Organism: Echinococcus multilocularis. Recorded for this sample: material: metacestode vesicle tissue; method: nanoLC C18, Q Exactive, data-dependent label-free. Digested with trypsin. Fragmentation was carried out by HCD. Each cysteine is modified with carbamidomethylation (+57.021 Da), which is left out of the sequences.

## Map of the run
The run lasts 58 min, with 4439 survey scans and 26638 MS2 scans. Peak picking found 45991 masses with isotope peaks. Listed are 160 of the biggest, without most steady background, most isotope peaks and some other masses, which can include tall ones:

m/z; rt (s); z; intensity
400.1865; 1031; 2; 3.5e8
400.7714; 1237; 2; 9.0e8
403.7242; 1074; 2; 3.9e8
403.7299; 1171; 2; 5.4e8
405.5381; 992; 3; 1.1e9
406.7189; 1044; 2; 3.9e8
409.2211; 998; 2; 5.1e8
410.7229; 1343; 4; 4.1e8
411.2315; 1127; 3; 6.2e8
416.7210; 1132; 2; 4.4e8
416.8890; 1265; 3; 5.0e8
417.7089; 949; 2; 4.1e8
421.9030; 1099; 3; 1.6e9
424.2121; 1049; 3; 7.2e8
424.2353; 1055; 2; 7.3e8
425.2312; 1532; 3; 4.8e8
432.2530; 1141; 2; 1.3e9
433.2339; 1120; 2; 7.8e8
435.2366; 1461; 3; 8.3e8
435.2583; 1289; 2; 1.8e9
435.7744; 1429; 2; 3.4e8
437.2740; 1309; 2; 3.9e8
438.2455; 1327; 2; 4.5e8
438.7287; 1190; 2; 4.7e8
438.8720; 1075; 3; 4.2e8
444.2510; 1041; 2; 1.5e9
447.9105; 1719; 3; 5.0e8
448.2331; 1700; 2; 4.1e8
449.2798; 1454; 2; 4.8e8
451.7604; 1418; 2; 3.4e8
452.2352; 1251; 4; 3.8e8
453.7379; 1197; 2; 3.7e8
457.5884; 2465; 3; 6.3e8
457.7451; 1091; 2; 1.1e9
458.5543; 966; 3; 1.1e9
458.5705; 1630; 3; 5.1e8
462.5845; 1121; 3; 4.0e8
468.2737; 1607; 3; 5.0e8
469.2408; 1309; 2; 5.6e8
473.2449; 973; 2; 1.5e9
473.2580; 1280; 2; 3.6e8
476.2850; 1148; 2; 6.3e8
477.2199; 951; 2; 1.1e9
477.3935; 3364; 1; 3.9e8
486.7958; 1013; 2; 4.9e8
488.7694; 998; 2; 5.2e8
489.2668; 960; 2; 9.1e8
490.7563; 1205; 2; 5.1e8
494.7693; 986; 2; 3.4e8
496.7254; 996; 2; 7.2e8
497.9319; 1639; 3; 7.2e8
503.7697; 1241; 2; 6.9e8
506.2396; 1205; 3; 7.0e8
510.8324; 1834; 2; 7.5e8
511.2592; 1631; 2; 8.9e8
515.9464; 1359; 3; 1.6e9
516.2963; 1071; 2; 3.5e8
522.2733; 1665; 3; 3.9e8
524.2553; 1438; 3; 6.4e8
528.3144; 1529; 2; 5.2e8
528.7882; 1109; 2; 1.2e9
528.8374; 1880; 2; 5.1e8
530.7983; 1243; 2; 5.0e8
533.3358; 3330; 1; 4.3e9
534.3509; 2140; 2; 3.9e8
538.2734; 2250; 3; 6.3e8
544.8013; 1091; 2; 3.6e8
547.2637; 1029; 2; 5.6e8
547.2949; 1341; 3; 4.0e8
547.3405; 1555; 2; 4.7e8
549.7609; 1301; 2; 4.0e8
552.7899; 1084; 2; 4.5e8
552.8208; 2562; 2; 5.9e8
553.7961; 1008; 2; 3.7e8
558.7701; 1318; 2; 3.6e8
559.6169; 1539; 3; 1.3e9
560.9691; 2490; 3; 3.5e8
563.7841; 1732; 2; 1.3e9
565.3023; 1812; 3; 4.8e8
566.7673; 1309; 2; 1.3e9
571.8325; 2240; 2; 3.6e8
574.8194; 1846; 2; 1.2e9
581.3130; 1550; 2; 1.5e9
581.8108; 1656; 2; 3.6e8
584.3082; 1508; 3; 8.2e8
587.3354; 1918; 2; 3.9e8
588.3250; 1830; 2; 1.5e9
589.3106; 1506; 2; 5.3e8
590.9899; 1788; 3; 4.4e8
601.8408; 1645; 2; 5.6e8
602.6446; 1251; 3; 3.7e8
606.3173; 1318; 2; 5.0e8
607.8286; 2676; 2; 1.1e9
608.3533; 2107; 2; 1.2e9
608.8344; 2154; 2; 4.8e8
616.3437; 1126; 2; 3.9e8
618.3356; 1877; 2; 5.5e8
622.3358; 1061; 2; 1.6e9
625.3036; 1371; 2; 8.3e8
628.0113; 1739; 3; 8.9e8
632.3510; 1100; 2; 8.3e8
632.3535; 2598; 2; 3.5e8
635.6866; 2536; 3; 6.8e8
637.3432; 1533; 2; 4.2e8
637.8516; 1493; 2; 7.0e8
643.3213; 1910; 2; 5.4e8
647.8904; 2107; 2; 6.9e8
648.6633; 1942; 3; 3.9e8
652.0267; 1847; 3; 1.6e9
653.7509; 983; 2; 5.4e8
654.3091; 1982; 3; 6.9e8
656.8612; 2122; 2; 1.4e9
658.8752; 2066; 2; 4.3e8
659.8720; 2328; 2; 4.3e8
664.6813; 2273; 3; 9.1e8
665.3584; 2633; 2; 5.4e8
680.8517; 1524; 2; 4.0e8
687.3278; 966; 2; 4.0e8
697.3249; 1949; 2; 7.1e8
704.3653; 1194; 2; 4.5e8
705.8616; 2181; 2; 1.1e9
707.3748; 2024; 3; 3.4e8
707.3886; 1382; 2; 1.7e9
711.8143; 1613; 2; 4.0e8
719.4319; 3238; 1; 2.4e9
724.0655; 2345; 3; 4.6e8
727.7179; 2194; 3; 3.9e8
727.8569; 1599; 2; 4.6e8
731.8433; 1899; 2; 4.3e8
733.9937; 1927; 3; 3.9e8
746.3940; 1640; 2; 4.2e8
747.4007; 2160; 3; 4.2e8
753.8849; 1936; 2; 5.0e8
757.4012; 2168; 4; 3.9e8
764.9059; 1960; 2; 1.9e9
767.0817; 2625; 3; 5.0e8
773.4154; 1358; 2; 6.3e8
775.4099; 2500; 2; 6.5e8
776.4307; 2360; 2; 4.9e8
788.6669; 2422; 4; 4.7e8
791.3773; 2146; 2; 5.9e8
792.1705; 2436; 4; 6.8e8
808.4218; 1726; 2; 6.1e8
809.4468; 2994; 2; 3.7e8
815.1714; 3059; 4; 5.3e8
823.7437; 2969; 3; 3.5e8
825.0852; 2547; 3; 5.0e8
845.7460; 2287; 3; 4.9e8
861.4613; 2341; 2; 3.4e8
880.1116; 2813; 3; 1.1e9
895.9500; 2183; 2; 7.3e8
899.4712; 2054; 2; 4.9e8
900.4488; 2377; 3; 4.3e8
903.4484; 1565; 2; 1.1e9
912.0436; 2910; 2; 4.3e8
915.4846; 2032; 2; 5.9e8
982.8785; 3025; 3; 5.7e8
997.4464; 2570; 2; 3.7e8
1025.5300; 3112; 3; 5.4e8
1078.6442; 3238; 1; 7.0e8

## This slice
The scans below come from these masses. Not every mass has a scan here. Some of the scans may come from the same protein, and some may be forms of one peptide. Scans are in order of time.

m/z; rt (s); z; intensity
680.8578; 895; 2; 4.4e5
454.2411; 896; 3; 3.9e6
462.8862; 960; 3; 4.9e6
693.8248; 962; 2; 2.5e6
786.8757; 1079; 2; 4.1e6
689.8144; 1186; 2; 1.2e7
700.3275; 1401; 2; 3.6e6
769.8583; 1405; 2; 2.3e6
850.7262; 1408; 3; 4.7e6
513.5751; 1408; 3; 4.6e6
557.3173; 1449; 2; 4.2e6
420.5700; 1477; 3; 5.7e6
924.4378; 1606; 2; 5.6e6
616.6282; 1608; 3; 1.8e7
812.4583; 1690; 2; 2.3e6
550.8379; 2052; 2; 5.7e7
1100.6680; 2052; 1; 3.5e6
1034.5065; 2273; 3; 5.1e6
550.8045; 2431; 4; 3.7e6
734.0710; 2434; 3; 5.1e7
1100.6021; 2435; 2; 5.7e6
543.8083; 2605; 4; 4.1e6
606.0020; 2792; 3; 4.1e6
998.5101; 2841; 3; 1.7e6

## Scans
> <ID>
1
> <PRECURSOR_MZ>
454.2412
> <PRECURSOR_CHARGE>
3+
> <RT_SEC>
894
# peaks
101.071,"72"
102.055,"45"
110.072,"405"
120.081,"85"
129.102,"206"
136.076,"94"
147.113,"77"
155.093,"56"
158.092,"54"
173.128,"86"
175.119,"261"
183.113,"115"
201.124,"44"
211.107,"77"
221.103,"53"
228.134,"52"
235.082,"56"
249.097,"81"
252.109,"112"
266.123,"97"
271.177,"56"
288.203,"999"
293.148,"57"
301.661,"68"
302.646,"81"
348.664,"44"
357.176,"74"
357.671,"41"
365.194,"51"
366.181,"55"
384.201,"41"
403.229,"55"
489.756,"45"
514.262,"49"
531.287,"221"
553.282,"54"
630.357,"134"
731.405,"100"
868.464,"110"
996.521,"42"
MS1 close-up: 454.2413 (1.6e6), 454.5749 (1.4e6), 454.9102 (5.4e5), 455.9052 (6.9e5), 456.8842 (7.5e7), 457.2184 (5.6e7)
Peptide matches:
1) LNHQHTVQDLR	secure
Source protein: NSFL1 cofactor p47 (EmuJ_000110900, A0A087VYP4)
Matched peaks: [(101.071, "imm Q"), (110.072, "imm H"), (158.092, "y(1)-17"), (173.128, "int. TV-28"), (175.119, "y(1)"), (183.113, "int. TV-18"), (201.124, "int. TV"), (211.107, "b(2)-17"), (228.134, "b(2)"), (252.109, "int. NH"), (266.123, "int. HQ"), (271.177, "y(2)-17"), (288.203, "y(2)"), (357.176, "b(6)-18^2"), (357.671, "b(6)-17^2"), (365.194, "b(3)"), (366.181, "b(6)^2"), (403.229, "y(3)"), (489.756, "y(8)-18^2"), (514.262, "y(4)-17"), (531.287, "y(4)"), (630.357, "y(5)"), (731.405, "y(6)"), (868.464, "y(7)"), (996.521, "y(8)")]

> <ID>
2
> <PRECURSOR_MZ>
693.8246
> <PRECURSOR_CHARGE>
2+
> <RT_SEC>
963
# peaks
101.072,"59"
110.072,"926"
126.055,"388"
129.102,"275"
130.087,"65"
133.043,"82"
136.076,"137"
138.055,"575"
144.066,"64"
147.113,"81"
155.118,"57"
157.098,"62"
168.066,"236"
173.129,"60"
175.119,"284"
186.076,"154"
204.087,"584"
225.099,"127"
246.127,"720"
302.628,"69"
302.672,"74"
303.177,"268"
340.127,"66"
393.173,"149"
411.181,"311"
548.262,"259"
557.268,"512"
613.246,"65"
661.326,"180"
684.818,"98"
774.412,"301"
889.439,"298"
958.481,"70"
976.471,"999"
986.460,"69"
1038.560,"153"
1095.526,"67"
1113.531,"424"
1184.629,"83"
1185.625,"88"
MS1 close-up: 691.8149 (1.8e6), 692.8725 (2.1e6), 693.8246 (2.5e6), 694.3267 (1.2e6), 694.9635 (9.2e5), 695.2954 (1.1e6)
Peptide matches:
1) CIHSDLTQEQR	secure
Source protein: RNA helicase (EmuJ_000150000, A0A087VZF6)
Matched peaks: [(101.072, "imm Q"), (110.072, "imm H"), (133.043, "a(1)"), (175.119, "y(1)"), (225.099, "int. HS"), (246.127, "a(2)"), (303.177, "y(2)"), (340.127, "int. HSD"), (393.173, "b(3)-18"), (411.181, "b(3)"), (548.262, "y(9)-18^2"), (557.268, "y(9)^2"), (613.246, "b(5)"), (661.326, "y(5)"), (684.818, "parent-18^2"), (774.412, "y(6)"), (889.439, "y(7)"), (976.471, "y(8)"), (1095.526, "y(9)-18"), (1113.531, "y(9)")]

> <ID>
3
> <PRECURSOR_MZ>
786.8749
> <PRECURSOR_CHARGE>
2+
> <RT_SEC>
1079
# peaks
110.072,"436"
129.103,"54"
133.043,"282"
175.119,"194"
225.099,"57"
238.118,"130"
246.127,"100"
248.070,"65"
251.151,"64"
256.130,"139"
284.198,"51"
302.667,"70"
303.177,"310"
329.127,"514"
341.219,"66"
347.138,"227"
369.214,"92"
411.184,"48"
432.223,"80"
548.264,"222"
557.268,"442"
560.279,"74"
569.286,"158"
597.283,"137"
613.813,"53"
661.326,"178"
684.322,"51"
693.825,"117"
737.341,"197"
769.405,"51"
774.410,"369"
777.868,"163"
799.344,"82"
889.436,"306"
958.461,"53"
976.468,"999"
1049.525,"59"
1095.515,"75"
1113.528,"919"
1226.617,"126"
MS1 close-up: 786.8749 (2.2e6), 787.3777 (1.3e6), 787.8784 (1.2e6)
Against scan 2, this peptide measures about 186.10 Da heavier. The peaks in common include scan 2's y(1), y(2), y(5), y(6), y(7), y(8), y(9) and y(9)^2. Shifted by that mass: scan 2's b(3) to 597.283 (b(5) here), b(5) to 799.344 (b(7) here).
Peptide matches:
1) VSCIHSDLTQEQR	secure
Source protein: RNA helicase (EmuJ_000150000, A0A087VZF6)
Matched peaks: [(110.072, "imm H"), (133.043, "imm C(cam)"), (175.119, "y(1)"), (225.099, "int. HS"), (248.070, "int. SC"), (251.151, "int. IH"), (303.177, "y(2)"), (329.127, "b(3)-18"), (347.138, "b(3)"), (411.184, "int. CIH"), (432.223, "y(3)"), (548.264, "y(9)-18^2"), (557.268, "y(9)^2"), (560.279, "y(4)"), (569.286, "a(5)"), (597.283, "b(5)"), (613.813, "y(10)^2"), (661.326, "y(5)"), (693.825, "y(11)^2"), (737.341, "y(12)^2"), (774.410, "y(6)"), (777.868, "parent-18^2"), (799.344, "b(7)"), (889.436, "y(7)"), (958.461, "y(8)-18"), (976.468, "y(8)"), (1095.515, "y(9)-18"), (1113.528, "y(9)"), (1226.617, "y(10)")]

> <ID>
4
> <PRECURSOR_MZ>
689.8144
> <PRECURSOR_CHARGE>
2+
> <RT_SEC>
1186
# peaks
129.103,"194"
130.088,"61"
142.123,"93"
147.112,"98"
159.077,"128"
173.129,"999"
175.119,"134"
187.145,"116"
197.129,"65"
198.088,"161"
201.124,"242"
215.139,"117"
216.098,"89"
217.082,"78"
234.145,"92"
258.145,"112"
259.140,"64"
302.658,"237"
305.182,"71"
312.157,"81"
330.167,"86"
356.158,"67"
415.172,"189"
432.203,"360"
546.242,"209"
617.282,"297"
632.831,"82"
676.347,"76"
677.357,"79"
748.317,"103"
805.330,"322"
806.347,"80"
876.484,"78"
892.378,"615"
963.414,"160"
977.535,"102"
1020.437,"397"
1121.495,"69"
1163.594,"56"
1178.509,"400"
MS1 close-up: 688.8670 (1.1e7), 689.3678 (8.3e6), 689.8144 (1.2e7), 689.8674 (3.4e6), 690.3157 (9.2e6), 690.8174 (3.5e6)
Peptide matches:
1) SIGTGASGMANPCR	secure
Source protein: Transmembrane 9 superfamily member (EmuJ_000042800, A0A087VWY3)
Matched peaks: [(159.077, "int. GT"), (173.129, "a(2)"), (175.119, "y(1)"), (198.088, "int. GTG-18"), (201.124, "b(2)"), (216.098, "int. GTG"), (258.145, "b(3)"), (415.172, "y(3)-17"), (432.203, "y(3)"), (546.242, "y(4)"), (617.282, "y(5)"), (748.317, "y(6)"), (892.378, "y(8)"), (963.414, "y(9)"), (1020.437, "y(10)"), (1121.495, "y(11)"), (1178.509, "y(12)")]

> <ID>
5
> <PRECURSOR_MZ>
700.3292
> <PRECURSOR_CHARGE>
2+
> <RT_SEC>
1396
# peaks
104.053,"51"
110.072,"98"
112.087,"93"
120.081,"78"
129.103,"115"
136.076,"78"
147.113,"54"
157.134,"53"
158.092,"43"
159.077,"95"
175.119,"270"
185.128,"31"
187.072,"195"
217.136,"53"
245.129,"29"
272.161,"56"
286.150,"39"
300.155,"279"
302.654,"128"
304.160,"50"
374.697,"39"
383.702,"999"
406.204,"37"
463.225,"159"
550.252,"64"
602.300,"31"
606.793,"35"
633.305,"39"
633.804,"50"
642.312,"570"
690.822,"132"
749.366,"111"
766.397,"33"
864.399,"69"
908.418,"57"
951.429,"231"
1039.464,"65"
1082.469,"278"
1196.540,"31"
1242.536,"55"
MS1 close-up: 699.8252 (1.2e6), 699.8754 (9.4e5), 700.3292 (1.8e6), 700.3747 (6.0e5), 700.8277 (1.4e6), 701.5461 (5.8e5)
Peptide matches:
1) DAIMSDFRGGSSR isolated at M+1	secure
Source protein: RNA helicase (EmuJ_000150000, A0A087VZF6)
Matched peaks: [(104.053, "imm M"), (112.087, "imm R-17"), (120.081, "imm F"), (157.134, "int. AI-28"), (158.092, "y(1)-17"), (159.077, "a(2)"), (175.119, "y(1)"), (185.128, "int. AI"), (187.072, "b(2)"), (272.161, "a(3)"), (300.155, "b(3)"), (374.697, "y(7)-18^2"), (383.702, "y(7)^2"), (406.204, "y(4)"), (463.225, "y(5)"), (550.252, "y(10)^2"), (602.300, "y(6)-17"), (606.793, "y(11)^2"), (633.305, "y(12)-18^2"), (633.804, "y(12)-17^2"), (642.312, "y(12)^2"), (690.822, "parent-18^2"), (749.366, "y(7)-17"), (766.397, "y(7)"), (864.399, "y(8)-17"), (951.429, "y(9)-17"), (1082.469, "y(10)-17")]

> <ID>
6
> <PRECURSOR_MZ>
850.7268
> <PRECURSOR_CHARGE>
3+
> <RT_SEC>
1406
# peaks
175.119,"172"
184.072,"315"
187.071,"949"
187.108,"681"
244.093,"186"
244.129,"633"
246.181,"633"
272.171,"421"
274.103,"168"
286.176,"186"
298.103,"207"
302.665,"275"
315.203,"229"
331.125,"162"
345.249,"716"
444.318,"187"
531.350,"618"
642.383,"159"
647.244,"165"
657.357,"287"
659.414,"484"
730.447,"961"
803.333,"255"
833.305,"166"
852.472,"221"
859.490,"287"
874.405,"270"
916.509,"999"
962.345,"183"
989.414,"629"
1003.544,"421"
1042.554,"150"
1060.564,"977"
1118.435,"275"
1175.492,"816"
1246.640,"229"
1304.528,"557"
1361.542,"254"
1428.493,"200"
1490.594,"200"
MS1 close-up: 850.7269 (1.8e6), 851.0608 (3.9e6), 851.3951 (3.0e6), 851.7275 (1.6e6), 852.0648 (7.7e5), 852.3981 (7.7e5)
Peptide matches:
1) SVGVSSHGYDGEEGEGSGEAQSVVVK	secure
Source protein: NSFL1 cofactor p47 (EmuJ_000110900, A0A087VYP4)
Matched peaks: [(187.071, "int. GE"), (187.108, "b(2)"), (244.093, "int. GEG"), (244.129, "b(3)"), (246.181, "y(2)"), (274.103, "int. EGS"), (286.176, "int. SVV"), (331.125, "int. GEGS"), (345.249, "y(3)"), (444.318, "y(4)"), (531.350, "y(5)"), (642.383, "y(6)-17"), (659.414, "y(6)"), (730.447, "y(7)"), (859.490, "y(8)"), (874.405, "b(9)"), (916.509, "y(9)"), (1003.544, "y(10)"), (1042.554, "y(11)-18"), (1060.564, "y(11)"), (1175.492, "b(12)"), (1246.640, "y(13)"), (1304.528, "b(13)"), (1490.594, "b(15)")]

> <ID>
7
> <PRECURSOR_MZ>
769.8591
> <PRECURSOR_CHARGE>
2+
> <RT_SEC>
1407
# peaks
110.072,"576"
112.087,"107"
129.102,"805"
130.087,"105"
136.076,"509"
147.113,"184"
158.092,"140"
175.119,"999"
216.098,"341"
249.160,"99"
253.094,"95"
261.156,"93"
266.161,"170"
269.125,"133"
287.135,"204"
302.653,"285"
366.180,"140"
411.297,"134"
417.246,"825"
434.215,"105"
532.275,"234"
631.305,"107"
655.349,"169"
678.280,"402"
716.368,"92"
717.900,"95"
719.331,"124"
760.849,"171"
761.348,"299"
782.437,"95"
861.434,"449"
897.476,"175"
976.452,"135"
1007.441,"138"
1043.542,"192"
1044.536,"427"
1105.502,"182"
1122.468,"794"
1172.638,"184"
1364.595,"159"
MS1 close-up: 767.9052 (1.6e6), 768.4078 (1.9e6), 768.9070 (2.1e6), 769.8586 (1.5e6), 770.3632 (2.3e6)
Peptide matches:
1) YNREDSLEDLER	secure
Source protein: Transmembrane 9 superfamily member (EmuJ_000042800, A0A087VWY3)
Matched peaks: [(112.087, "imm R-17"), (136.076, "imm Y"), (158.092, "y(1)-17"), (175.119, "y(1)"), (287.135, "y(2)-17"), (417.246, "y(3)"), (434.215, "b(3)"), (532.275, "y(4)"), (631.305, "y(10)^2"), (678.280, "b(5)"), (760.849, "parent-18^2"), (761.348, "parent-17^2"), (861.434, "y(7)"), (976.452, "y(8)"), (1007.441, "b(8)"), (1105.502, "y(9)"), (1122.468, "b(9)"), (1364.595, "b(11)")]

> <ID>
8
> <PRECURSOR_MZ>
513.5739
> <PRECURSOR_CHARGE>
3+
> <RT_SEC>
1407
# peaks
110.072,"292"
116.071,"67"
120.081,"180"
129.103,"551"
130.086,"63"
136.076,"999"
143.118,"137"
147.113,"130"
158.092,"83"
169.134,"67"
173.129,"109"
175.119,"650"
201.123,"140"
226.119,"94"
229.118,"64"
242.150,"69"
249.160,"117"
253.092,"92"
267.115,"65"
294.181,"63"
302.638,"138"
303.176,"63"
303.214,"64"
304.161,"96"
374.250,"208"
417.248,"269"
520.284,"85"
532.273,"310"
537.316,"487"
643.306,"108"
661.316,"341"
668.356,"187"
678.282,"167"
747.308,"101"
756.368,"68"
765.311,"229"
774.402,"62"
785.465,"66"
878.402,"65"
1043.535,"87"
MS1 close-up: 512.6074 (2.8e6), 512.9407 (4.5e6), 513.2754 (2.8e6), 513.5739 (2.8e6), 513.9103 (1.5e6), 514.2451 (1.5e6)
Same neutral mass as scan 7, at another charge and at about the same time. Shared peaks include that scan's b(5), y(1), y(3) and y(4).
Peptide matches:
1) YNREDSLEDLER	secure
Source protein: Transmembrane 9 superfamily member (EmuJ_000042800, A0A087VWY3)
Matched peaks: [(136.076, "imm Y"), (158.092, "y(1)-17"), (173.129, "int. SL-28"), (175.119, "y(1)"), (201.123, "int. SL"), (229.118, "int. DL"), (304.161, "y(2)"), (417.248, "y(3)"), (532.273, "y(4)"), (643.306, "y(5)-18"), (661.316, "y(5)"), (678.282, "b(5)"), (747.308, "b(6)-18"), (765.311, "b(6)"), (774.402, "y(6)"), (878.402, "b(7)")]

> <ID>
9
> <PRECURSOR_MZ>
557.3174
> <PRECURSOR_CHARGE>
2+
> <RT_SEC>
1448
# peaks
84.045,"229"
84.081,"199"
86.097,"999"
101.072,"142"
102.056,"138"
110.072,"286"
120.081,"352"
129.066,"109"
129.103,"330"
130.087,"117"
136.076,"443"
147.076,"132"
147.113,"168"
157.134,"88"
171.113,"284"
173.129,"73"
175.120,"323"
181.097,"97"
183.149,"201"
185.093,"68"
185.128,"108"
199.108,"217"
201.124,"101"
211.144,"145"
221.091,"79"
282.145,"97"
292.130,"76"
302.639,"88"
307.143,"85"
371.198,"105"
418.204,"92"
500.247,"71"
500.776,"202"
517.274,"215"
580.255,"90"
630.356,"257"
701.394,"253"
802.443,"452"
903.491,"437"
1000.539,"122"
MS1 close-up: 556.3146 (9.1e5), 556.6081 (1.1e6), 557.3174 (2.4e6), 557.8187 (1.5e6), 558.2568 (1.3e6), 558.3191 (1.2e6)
Peptide matches:
1) IPTTALVNER	secure
Source protein: Huntingtin (EmuJ_001138700, A0A068YNA4)
Matched peaks: [(84.045, "imm E-18"), (86.097, "imm L/I"), (102.056, "imm E"), (157.134, "int. AL-28"), (171.113, "int. PT-28"), (175.120, "y(1)"), (181.097, "int. PT-18"), (183.149, "a(2)"), (185.128, "int. AL"), (199.108, "int. PT"), (211.144, "b(2)"), (418.204, "y(3)"), (500.247, "y(4)-17"), (500.776, "y(9)^2"), (517.274, "y(4)"), (630.356, "y(5)"), (701.394, "y(6)"), (802.443, "y(7)"), (903.491, "y(8)"), (1000.539, "y(9)")]

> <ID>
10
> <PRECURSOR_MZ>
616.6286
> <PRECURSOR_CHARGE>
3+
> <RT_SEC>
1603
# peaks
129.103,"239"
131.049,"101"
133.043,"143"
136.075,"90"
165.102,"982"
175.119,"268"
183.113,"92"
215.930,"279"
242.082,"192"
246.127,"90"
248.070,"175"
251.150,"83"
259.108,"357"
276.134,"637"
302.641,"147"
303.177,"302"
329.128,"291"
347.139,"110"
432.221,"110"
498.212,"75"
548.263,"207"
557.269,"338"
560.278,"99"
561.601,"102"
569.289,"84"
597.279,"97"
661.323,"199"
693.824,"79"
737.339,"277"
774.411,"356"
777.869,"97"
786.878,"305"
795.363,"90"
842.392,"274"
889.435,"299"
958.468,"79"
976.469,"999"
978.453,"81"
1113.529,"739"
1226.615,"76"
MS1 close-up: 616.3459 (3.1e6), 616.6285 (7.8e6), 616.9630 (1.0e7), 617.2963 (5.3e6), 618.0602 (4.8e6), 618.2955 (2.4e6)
Compared with scan 3, this peptide measures about 275.13 Da heavier. Recurring here: that scan's y(6), y(7), y(8), y(9), y(9)^2, y(10), y(11)^2 and y(12)^2.
Peptide matches:
1) FQVSCIHSDLTQEQR	secure
Source protein: RNA helicase (EmuJ_000150000, A0A087VZF6)
Matched peaks: [(133.043, "imm C(cam)"), (175.119, "y(1)"), (248.070, "int. SC"), (251.150, "int. IH"), (259.108, "b(2)-17"), (276.134, "b(2)"), (303.177, "y(2)"), (329.128, "int. VSC-18"), (347.139, "int. VSC"), (432.221, "y(3)"), (498.212, "int. SCIH"), (548.263, "y(9)-18^2"), (557.269, "y(9)^2"), (560.278, "y(4)"), (661.323, "y(5)"), (693.824, "y(11)^2"), (737.339, "y(12)^2"), (774.411, "y(6)"), (777.869, "y(13)-18^2"), (786.878, "y(13)^2"), (842.392, "y(14)-17^2"), (889.435, "y(7)"), (976.469, "y(8)"), (1113.529, "y(9)"), (1226.615, "y(10)")]

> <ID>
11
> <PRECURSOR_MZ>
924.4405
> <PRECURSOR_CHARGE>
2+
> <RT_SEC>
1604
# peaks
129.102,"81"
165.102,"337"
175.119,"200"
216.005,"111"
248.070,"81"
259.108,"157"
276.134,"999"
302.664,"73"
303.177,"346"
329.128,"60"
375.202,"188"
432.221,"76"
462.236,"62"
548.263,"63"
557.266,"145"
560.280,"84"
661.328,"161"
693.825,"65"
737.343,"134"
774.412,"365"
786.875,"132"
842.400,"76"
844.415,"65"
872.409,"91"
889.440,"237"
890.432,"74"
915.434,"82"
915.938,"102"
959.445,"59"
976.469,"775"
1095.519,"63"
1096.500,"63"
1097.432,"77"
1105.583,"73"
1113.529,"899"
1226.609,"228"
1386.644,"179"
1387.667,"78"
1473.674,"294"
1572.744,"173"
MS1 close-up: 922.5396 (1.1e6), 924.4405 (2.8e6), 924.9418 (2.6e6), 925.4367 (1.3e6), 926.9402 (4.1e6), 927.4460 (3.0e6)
Same neutral mass as scan 10, in a different charge state and at about the same time. Shared peaks include that scan's y(7), y(8), y(9), y(9)^2, y(10), y(11)^2, y(12)^2 and y(13)^2.
Peptide matches:
1) FQVSCIHSDLTQEQR	secure
Source protein: RNA helicase (EmuJ_000150000, A0A087VZF6)
Matched peaks: [(175.119, "y(1)"), (248.070, "int. SC"), (259.108, "b(2)-17"), (276.134, "b(2)"), (303.177, "y(2)"), (375.202, "b(3)"), (432.221, "y(3)"), (462.236, "b(4)"), (548.263, "y(9)-18^2"), (557.266, "y(9)^2"), (560.280, "y(4)"), (661.328, "y(5)"), (693.825, "y(11)^2"), (737.343, "y(12)^2"), (774.412, "y(6)"), (786.875, "y(13)^2"), (842.400, "y(14)-17^2"), (844.415, "a(7)"), (872.409, "b(7)"), (889.440, "y(7)"), (915.434, "parent-18^2"), (915.938, "parent-18^2 isotope"), (959.445, "b(8)"), (976.469, "y(8)"), (1095.519, "y(9)-18"), (1096.500, "y(9)-17"), (1113.529, "y(9)"), (1226.609, "y(10)"), (1386.644, "y(11)"), (1473.674, "y(12)"), (1572.744, "y(13)")]

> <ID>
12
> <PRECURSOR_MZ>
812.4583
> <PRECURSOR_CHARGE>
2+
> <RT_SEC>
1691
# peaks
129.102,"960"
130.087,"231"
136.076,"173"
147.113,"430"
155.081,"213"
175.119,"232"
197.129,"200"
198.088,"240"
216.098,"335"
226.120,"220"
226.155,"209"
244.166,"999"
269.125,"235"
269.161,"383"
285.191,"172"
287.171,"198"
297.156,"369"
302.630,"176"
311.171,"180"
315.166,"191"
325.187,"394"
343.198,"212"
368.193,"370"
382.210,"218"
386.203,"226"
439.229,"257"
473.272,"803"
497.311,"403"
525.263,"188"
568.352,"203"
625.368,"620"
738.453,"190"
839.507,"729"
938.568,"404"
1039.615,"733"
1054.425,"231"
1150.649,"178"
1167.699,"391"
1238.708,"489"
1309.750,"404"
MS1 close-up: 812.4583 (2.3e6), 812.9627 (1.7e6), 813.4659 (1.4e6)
Peptide matches:
1) AGSVAAQTVTLGAGPVPK	secure
Source protein: Ribosome assembly factor mrt4 (EmuJ_000438800, A0A068Y233)
Matched peaks: [(129.102, "y(1)-18"), (130.087, "y(1)-17"), (147.113, "y(1)"), (155.081, "int. GP"), (197.129, "int. PV"), (198.088, "b(3)-18"), (216.098, "b(3)"), (226.120, "int. AGP"), (226.155, "y(2)-18"), (244.166, "y(2)"), (287.171, "a(4)"), (297.156, "b(4)-18"), (315.166, "b(4)"), (325.187, "int. AGPV"), (343.198, "int. TLGA"), (368.193, "b(5)-18"), (386.203, "b(5)"), (439.229, "b(6)-18"), (497.311, "y(5)"), (568.352, "y(6)"), (625.368, "y(7)"), (738.453, "y(8)"), (839.507, "y(9)"), (938.568, "y(10)"), (1039.615, "y(11)"), (1150.649, "y(12)-17"), (1238.708, "y(13)"), (1309.750, "y(14)")]

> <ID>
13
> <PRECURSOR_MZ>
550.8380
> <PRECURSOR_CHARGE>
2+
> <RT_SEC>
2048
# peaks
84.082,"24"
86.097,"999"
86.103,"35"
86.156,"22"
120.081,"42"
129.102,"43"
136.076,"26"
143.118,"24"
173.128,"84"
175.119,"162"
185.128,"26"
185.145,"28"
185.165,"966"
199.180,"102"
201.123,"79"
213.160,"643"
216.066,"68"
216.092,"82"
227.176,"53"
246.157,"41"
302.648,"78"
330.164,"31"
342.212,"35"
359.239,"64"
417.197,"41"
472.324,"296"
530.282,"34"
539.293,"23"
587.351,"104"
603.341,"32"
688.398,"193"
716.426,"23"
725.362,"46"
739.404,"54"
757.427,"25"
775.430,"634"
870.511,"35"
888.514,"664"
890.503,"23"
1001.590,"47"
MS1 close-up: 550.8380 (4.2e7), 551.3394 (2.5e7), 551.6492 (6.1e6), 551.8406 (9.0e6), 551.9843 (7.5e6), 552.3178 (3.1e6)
Peptide matches:
1) VLLSTDILAR	secure
Source protein: RNA helicase (EmuJ_000150000, A0A087VZF6)
Matched peaks: [(86.097, "imm L/I"), (173.128, "int. LS-28"), (175.119, "y(1)"), (185.128, "int. LA"), (185.165, "a(2)"), (199.180, "int. LL-28"), (201.123, "int. LS"), (213.160, "b(2)"), (227.176, "int. LL"), (246.157, "y(2)"), (330.164, "int. TDI"), (342.212, "y(3)-17"), (359.239, "y(3)"), (417.197, "int. LSTD"), (472.324, "y(4)"), (587.351, "y(5)"), (688.398, "y(6)"), (757.427, "y(7)-18"), (775.430, "y(7)"), (870.511, "y(8)-18"), (888.514, "y(8)"), (1001.590, "y(9)")]

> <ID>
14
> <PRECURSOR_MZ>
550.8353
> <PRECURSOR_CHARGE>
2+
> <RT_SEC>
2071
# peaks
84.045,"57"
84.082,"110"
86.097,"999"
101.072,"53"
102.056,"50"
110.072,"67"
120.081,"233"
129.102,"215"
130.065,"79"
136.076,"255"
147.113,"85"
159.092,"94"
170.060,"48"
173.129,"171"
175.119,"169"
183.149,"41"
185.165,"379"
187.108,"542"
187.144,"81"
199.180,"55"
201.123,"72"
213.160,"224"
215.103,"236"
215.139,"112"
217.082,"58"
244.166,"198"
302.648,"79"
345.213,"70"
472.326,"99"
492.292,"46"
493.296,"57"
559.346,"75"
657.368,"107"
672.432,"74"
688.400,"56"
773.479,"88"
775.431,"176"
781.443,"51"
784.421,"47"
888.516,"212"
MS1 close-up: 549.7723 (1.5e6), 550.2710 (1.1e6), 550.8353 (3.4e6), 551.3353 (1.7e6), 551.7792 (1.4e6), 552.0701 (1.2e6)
Same precursor as scan 13 and at about the same time. Recurring here: scan 13's b(2), y(1), y(4), y(6), y(7) and y(8).
Peptide matches:
1) VLLSTDILAR	secure
Source protein: RNA helicase (EmuJ_000150000, A0A087VZF6)
Matched peaks: [(86.097, "imm L/I"), (175.119, "y(1)"), (185.165, "a(2)"), (213.160, "b(2)"), (472.326, "y(4)"), (688.400, "y(6)"), (775.431, "y(7)"), (888.516, "y(8)")]

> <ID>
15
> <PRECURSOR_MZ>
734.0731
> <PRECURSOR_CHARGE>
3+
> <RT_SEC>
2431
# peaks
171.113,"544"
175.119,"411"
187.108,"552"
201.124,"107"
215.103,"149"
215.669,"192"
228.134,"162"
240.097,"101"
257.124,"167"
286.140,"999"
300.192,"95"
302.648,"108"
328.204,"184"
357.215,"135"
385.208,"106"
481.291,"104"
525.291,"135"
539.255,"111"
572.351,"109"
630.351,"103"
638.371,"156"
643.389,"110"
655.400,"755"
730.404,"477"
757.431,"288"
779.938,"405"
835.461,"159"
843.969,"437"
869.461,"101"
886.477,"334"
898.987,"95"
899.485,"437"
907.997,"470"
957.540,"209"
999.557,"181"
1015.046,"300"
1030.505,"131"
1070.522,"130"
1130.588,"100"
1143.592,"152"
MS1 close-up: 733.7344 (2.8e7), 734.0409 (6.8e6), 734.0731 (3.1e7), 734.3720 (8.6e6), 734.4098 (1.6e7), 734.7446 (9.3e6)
Peptide matches:
1) GIDVQQVSLVLNYDLPNRR isolated at M+1	probable
Source protein: RNA helicase (EmuJ_000150000, A0A087VZF6)
Matched peaks: [(171.113, "b(2)"), (175.119, "y(1)"), (187.108, "int. VS"), (201.124, "int. SL"), (215.103, "int. DV"), (228.134, "int. VQ"), (257.124, "int. QQ"), (286.140, "b(3)"), (300.192, "int. VSL"), (328.204, "y(5)^2"), (357.215, "a(4)"), (385.208, "b(4)"), (481.291, "int. LPNR"), (525.291, "y(4)-17"), (630.351, "y(10)^2"), (638.371, "y(5)-17"), (655.400, "y(5)"), (730.404, "y(12)^2"), (779.938, "y(13)^2"), (835.461, "y(14)-17^2"), (843.969, "y(14)^2"), (898.987, "y(15)-18^2"), (899.485, "y(15)-17^2"), (907.997, "y(15)^2"), (957.540, "y(16)^2"), (1015.046, "y(17)^2"), (1030.505, "y(8)-17"), (1143.592, "y(9)-17")]

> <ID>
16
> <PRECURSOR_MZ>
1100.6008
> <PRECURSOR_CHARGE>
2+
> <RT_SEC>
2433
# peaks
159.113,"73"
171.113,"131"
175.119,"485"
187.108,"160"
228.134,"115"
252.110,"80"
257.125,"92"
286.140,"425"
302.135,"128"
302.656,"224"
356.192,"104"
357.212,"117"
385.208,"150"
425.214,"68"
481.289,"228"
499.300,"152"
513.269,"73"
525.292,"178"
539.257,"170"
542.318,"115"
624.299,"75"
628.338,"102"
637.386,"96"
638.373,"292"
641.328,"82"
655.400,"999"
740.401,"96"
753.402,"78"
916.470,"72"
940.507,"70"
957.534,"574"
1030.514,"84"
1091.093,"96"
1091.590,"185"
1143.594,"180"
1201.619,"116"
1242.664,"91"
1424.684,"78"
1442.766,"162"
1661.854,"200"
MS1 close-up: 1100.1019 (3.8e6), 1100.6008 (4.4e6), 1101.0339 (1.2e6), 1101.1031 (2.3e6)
Peptide matches:
1) GIDVQQVSLVLNYDLPNRR isolated at M+1	secure
Source protein: RNA helicase (EmuJ_000150000, A0A087VZF6)
Matched peaks: [(159.113, "int. VS-28"), (171.113, "b(2)"), (175.119, "y(1)"), (187.108, "int. VS"), (228.134, "int. VQ"), (257.125, "int. QQ"), (286.140, "b(3)"), (356.192, "int. VQQ"), (357.212, "a(4)"), (385.208, "b(4)"), (481.289, "int. LPNR"), (513.269, "b(5)"), (525.292, "y(4)-17"), (542.318, "y(4)"), (624.299, "b(6)-17"), (638.373, "y(5)-17"), (641.328, "b(6)"), (655.400, "y(5)"), (740.401, "b(7)"), (753.402, "y(6)-17"), (916.470, "y(7)-17"), (940.507, "b(9)"), (957.534, "y(16)^2"), (1030.514, "y(8)-17"), (1091.093, "parent-18^2"), (1091.590, "parent-17^2"), (1143.594, "y(9)-17"), (1242.664, "y(10)-17"), (1442.766, "y(12)-17")]

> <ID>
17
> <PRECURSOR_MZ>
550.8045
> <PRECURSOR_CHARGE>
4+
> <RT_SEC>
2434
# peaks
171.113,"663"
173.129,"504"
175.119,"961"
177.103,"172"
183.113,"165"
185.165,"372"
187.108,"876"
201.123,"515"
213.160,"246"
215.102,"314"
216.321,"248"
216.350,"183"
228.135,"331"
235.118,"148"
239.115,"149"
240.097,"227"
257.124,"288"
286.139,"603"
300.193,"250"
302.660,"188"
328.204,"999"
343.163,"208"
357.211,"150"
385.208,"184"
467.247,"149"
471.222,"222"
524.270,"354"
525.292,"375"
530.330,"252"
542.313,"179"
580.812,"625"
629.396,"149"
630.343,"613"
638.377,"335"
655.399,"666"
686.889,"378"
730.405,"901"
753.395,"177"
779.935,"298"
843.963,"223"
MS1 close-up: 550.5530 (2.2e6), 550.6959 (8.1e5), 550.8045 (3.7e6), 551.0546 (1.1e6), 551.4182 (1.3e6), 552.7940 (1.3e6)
Peptide matches:
1) GIDVQQVSLVLNYDLPNRR isolated at M+1	secure
Source protein: RNA helicase (EmuJ_000150000, A0A087VZF6)
Matched peaks: [(171.113, "b(2)"), (173.129, "int. SL-28"), (175.119, "y(1)"), (183.113, "int. SL-18"), (185.165, "int. LV-28"), (187.108, "int. VS"), (201.123, "int. SL"), (213.160, "int. LV"), (215.102, "int. DV"), (228.135, "int. VQ"), (257.124, "int. QQ"), (286.139, "b(3)"), (300.193, "int. VSL"), (328.204, "y(5)^2"), (343.163, "int. DVQ"), (357.211, "a(4)"), (385.208, "b(4)"), (467.247, "y(7)^2"), (471.222, "int. DVQQ"), (524.270, "y(8)^2"), (525.292, "y(4)-17"), (542.313, "y(4)"), (580.812, "y(9)^2"), (630.343, "y(10)^2"), (638.377, "y(5)-17"), (655.399, "y(5)"), (686.889, "y(11)^2"), (730.405, "y(12)^2"), (753.395, "y(6)-17"), (779.935, "y(13)^2"), (843.963, "y(14)^2")]

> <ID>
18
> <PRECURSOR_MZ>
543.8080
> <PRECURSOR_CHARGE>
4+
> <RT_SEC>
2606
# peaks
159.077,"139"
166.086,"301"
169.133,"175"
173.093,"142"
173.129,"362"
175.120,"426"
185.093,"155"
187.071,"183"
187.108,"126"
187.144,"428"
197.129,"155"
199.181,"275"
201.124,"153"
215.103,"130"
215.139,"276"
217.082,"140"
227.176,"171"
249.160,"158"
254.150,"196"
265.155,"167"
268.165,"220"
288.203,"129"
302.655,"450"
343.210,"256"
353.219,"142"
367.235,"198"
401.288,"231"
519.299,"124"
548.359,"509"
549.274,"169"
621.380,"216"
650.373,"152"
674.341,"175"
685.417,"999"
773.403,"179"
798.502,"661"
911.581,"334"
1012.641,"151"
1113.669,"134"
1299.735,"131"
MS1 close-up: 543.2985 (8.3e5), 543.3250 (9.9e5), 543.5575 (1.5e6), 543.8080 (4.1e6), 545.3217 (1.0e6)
Peptide matches: unknown

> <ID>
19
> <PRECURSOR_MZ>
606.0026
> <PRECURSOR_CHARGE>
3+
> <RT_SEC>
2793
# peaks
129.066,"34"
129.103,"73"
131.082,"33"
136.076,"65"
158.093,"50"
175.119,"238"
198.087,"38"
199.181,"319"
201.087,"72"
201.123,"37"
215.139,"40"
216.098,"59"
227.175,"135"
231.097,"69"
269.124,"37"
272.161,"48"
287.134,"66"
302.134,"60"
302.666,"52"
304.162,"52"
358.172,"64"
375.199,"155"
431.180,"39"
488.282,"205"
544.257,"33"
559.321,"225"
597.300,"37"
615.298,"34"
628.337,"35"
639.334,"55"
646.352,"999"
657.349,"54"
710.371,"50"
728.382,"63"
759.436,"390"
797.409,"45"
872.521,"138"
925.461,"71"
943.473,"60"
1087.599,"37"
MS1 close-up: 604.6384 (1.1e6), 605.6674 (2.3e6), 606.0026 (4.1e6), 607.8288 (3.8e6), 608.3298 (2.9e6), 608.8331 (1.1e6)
Peptide matches:
1) LLTEAEASQLISAIAER isolated at M+1	secure
Source protein: Transmembrane 9 superfamily member (EmuJ_000042800, A0A087VWY3)
Matched peaks: [(158.093, "y(1)-17"), (175.119, "y(1)"), (198.087, "int. SQ-18"), (199.181, "a(2)"), (201.087, "int. EA"), (201.123, "int. IS"), (215.139, "int. LT"), (216.098, "int. SQ"), (227.175, "b(2)"), (231.097, "int. TE"), (272.161, "int. ISA"), (287.134, "y(2)-17"), (302.134, "int. TEA"), (304.162, "y(2)"), (358.172, "y(3)-17"), (375.199, "y(3)"), (431.180, "int. TEAE"), (488.282, "y(4)"), (559.321, "y(5)"), (628.337, "y(6)-18"), (639.334, "b(6)-18"), (646.352, "y(6)"), (657.349, "b(6)"), (710.371, "b(7)-18"), (728.382, "b(7)"), (759.436, "y(7)"), (797.409, "b(8)-18"), (872.521, "y(8)"), (925.461, "b(9)-18"), (943.473, "b(9)")]

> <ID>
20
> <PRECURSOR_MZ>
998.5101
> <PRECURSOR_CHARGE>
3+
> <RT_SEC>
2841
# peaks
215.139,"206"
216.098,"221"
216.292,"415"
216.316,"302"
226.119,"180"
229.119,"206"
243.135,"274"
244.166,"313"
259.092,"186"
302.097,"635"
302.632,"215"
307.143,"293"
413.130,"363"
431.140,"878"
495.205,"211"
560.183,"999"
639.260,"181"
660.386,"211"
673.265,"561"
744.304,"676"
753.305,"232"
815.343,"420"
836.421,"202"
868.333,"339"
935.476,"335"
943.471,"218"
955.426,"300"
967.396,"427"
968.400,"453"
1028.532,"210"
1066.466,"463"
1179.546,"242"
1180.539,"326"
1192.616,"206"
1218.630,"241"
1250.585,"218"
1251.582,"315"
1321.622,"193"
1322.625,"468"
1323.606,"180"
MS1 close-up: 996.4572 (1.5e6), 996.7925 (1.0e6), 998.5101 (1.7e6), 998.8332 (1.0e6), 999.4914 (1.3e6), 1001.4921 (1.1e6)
Peptide matches: no peptide assigned

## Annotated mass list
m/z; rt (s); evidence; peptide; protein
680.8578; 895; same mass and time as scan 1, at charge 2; LNHQHTVQDLR; NSFL1 cofactor p47 (A0A087VYP4)
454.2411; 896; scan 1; LNHQHTVQDLR; NSFL1 cofactor p47 (A0A087VYP4)
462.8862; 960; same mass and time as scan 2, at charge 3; CIHSDLTQEQR; RNA helicase (A0A087VZF6)
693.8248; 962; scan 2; CIHSDLTQEQR; RNA helicase (A0A087VZF6)
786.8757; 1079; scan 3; VSCIHSDLTQEQR; RNA helicase (A0A087VZF6)
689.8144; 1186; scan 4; SIGTGASGMANPCR; Transmembrane 9 superfamily member (A0A087VWY3)
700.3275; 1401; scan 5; DAIMSDFRGGSSR isolated at M+1; RNA helicase (A0A087VZF6)
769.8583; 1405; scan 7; YNREDSLEDLER; Transmembrane 9 superfamily member (A0A087VWY3)
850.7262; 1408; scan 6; SVGVSSHGYDGEEGEGSGEAQSVVVK; NSFL1 cofactor p47 (A0A087VYP4)
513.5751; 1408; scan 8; YNREDSLEDLER; Transmembrane 9 superfamily member (A0A087VWY3)
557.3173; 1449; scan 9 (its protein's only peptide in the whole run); IPTTALVNER; Huntingtin (A0A068YNA4) (rests on one peptide)
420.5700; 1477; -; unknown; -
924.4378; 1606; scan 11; FQVSCIHSDLTQEQR; RNA helicase (A0A087VZF6)
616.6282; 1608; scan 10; FQVSCIHSDLTQEQR; RNA helicase (A0A087VZF6)
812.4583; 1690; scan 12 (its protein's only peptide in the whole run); AGSVAAQTVTLGAGPVPK; Ribosome assembly factor mrt4 (A0A068Y233) (rests on one peptide)
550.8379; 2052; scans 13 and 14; VLLSTDILAR; RNA helicase (A0A087VZF6)
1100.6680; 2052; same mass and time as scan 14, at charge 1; VLLSTDILAR; RNA helicase (A0A087VZF6)
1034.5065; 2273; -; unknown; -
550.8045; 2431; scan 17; GIDVQQVSLVLNYDLPNRR isolated at M+1; RNA helicase (A0A087VZF6)
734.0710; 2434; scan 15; GIDVQQVSLVLNYDLPNRR isolated at M+1; RNA helicase (A0A087VZF6)
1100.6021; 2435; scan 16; GIDVQQVSLVLNYDLPNRR isolated at M+1; RNA helicase (A0A087VZF6)
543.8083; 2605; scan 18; unknown; -
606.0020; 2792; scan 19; LLTEAEASQLISAIAER isolated at M+1; Transmembrane 9 superfamily member (A0A087VWY3)
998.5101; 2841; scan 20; unknown; -

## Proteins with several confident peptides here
- Scans 1 and 6: 2 peptides of NSFL1 cofactor p47 (EmuJ_000110900, A0A087VYP4). These scans cover residues 205-230 and 359-369 of its 417 residues.
- Scans 2, 3, 5, 10, 11, 13, 14, 15, 16 and 17: 6 peptides of RNA helicase (EmuJ_000150000, A0A087VZF6). These scans cover residues 298-354 of its 407 residues.
- Scans 4, 7, 8 and 19: 3 peptides of Transmembrane 9 superfamily member (EmuJ_000042800, A0A087VWY3). These scans cover residues 56-72, 198-209 and 366-379 of its 591 residues.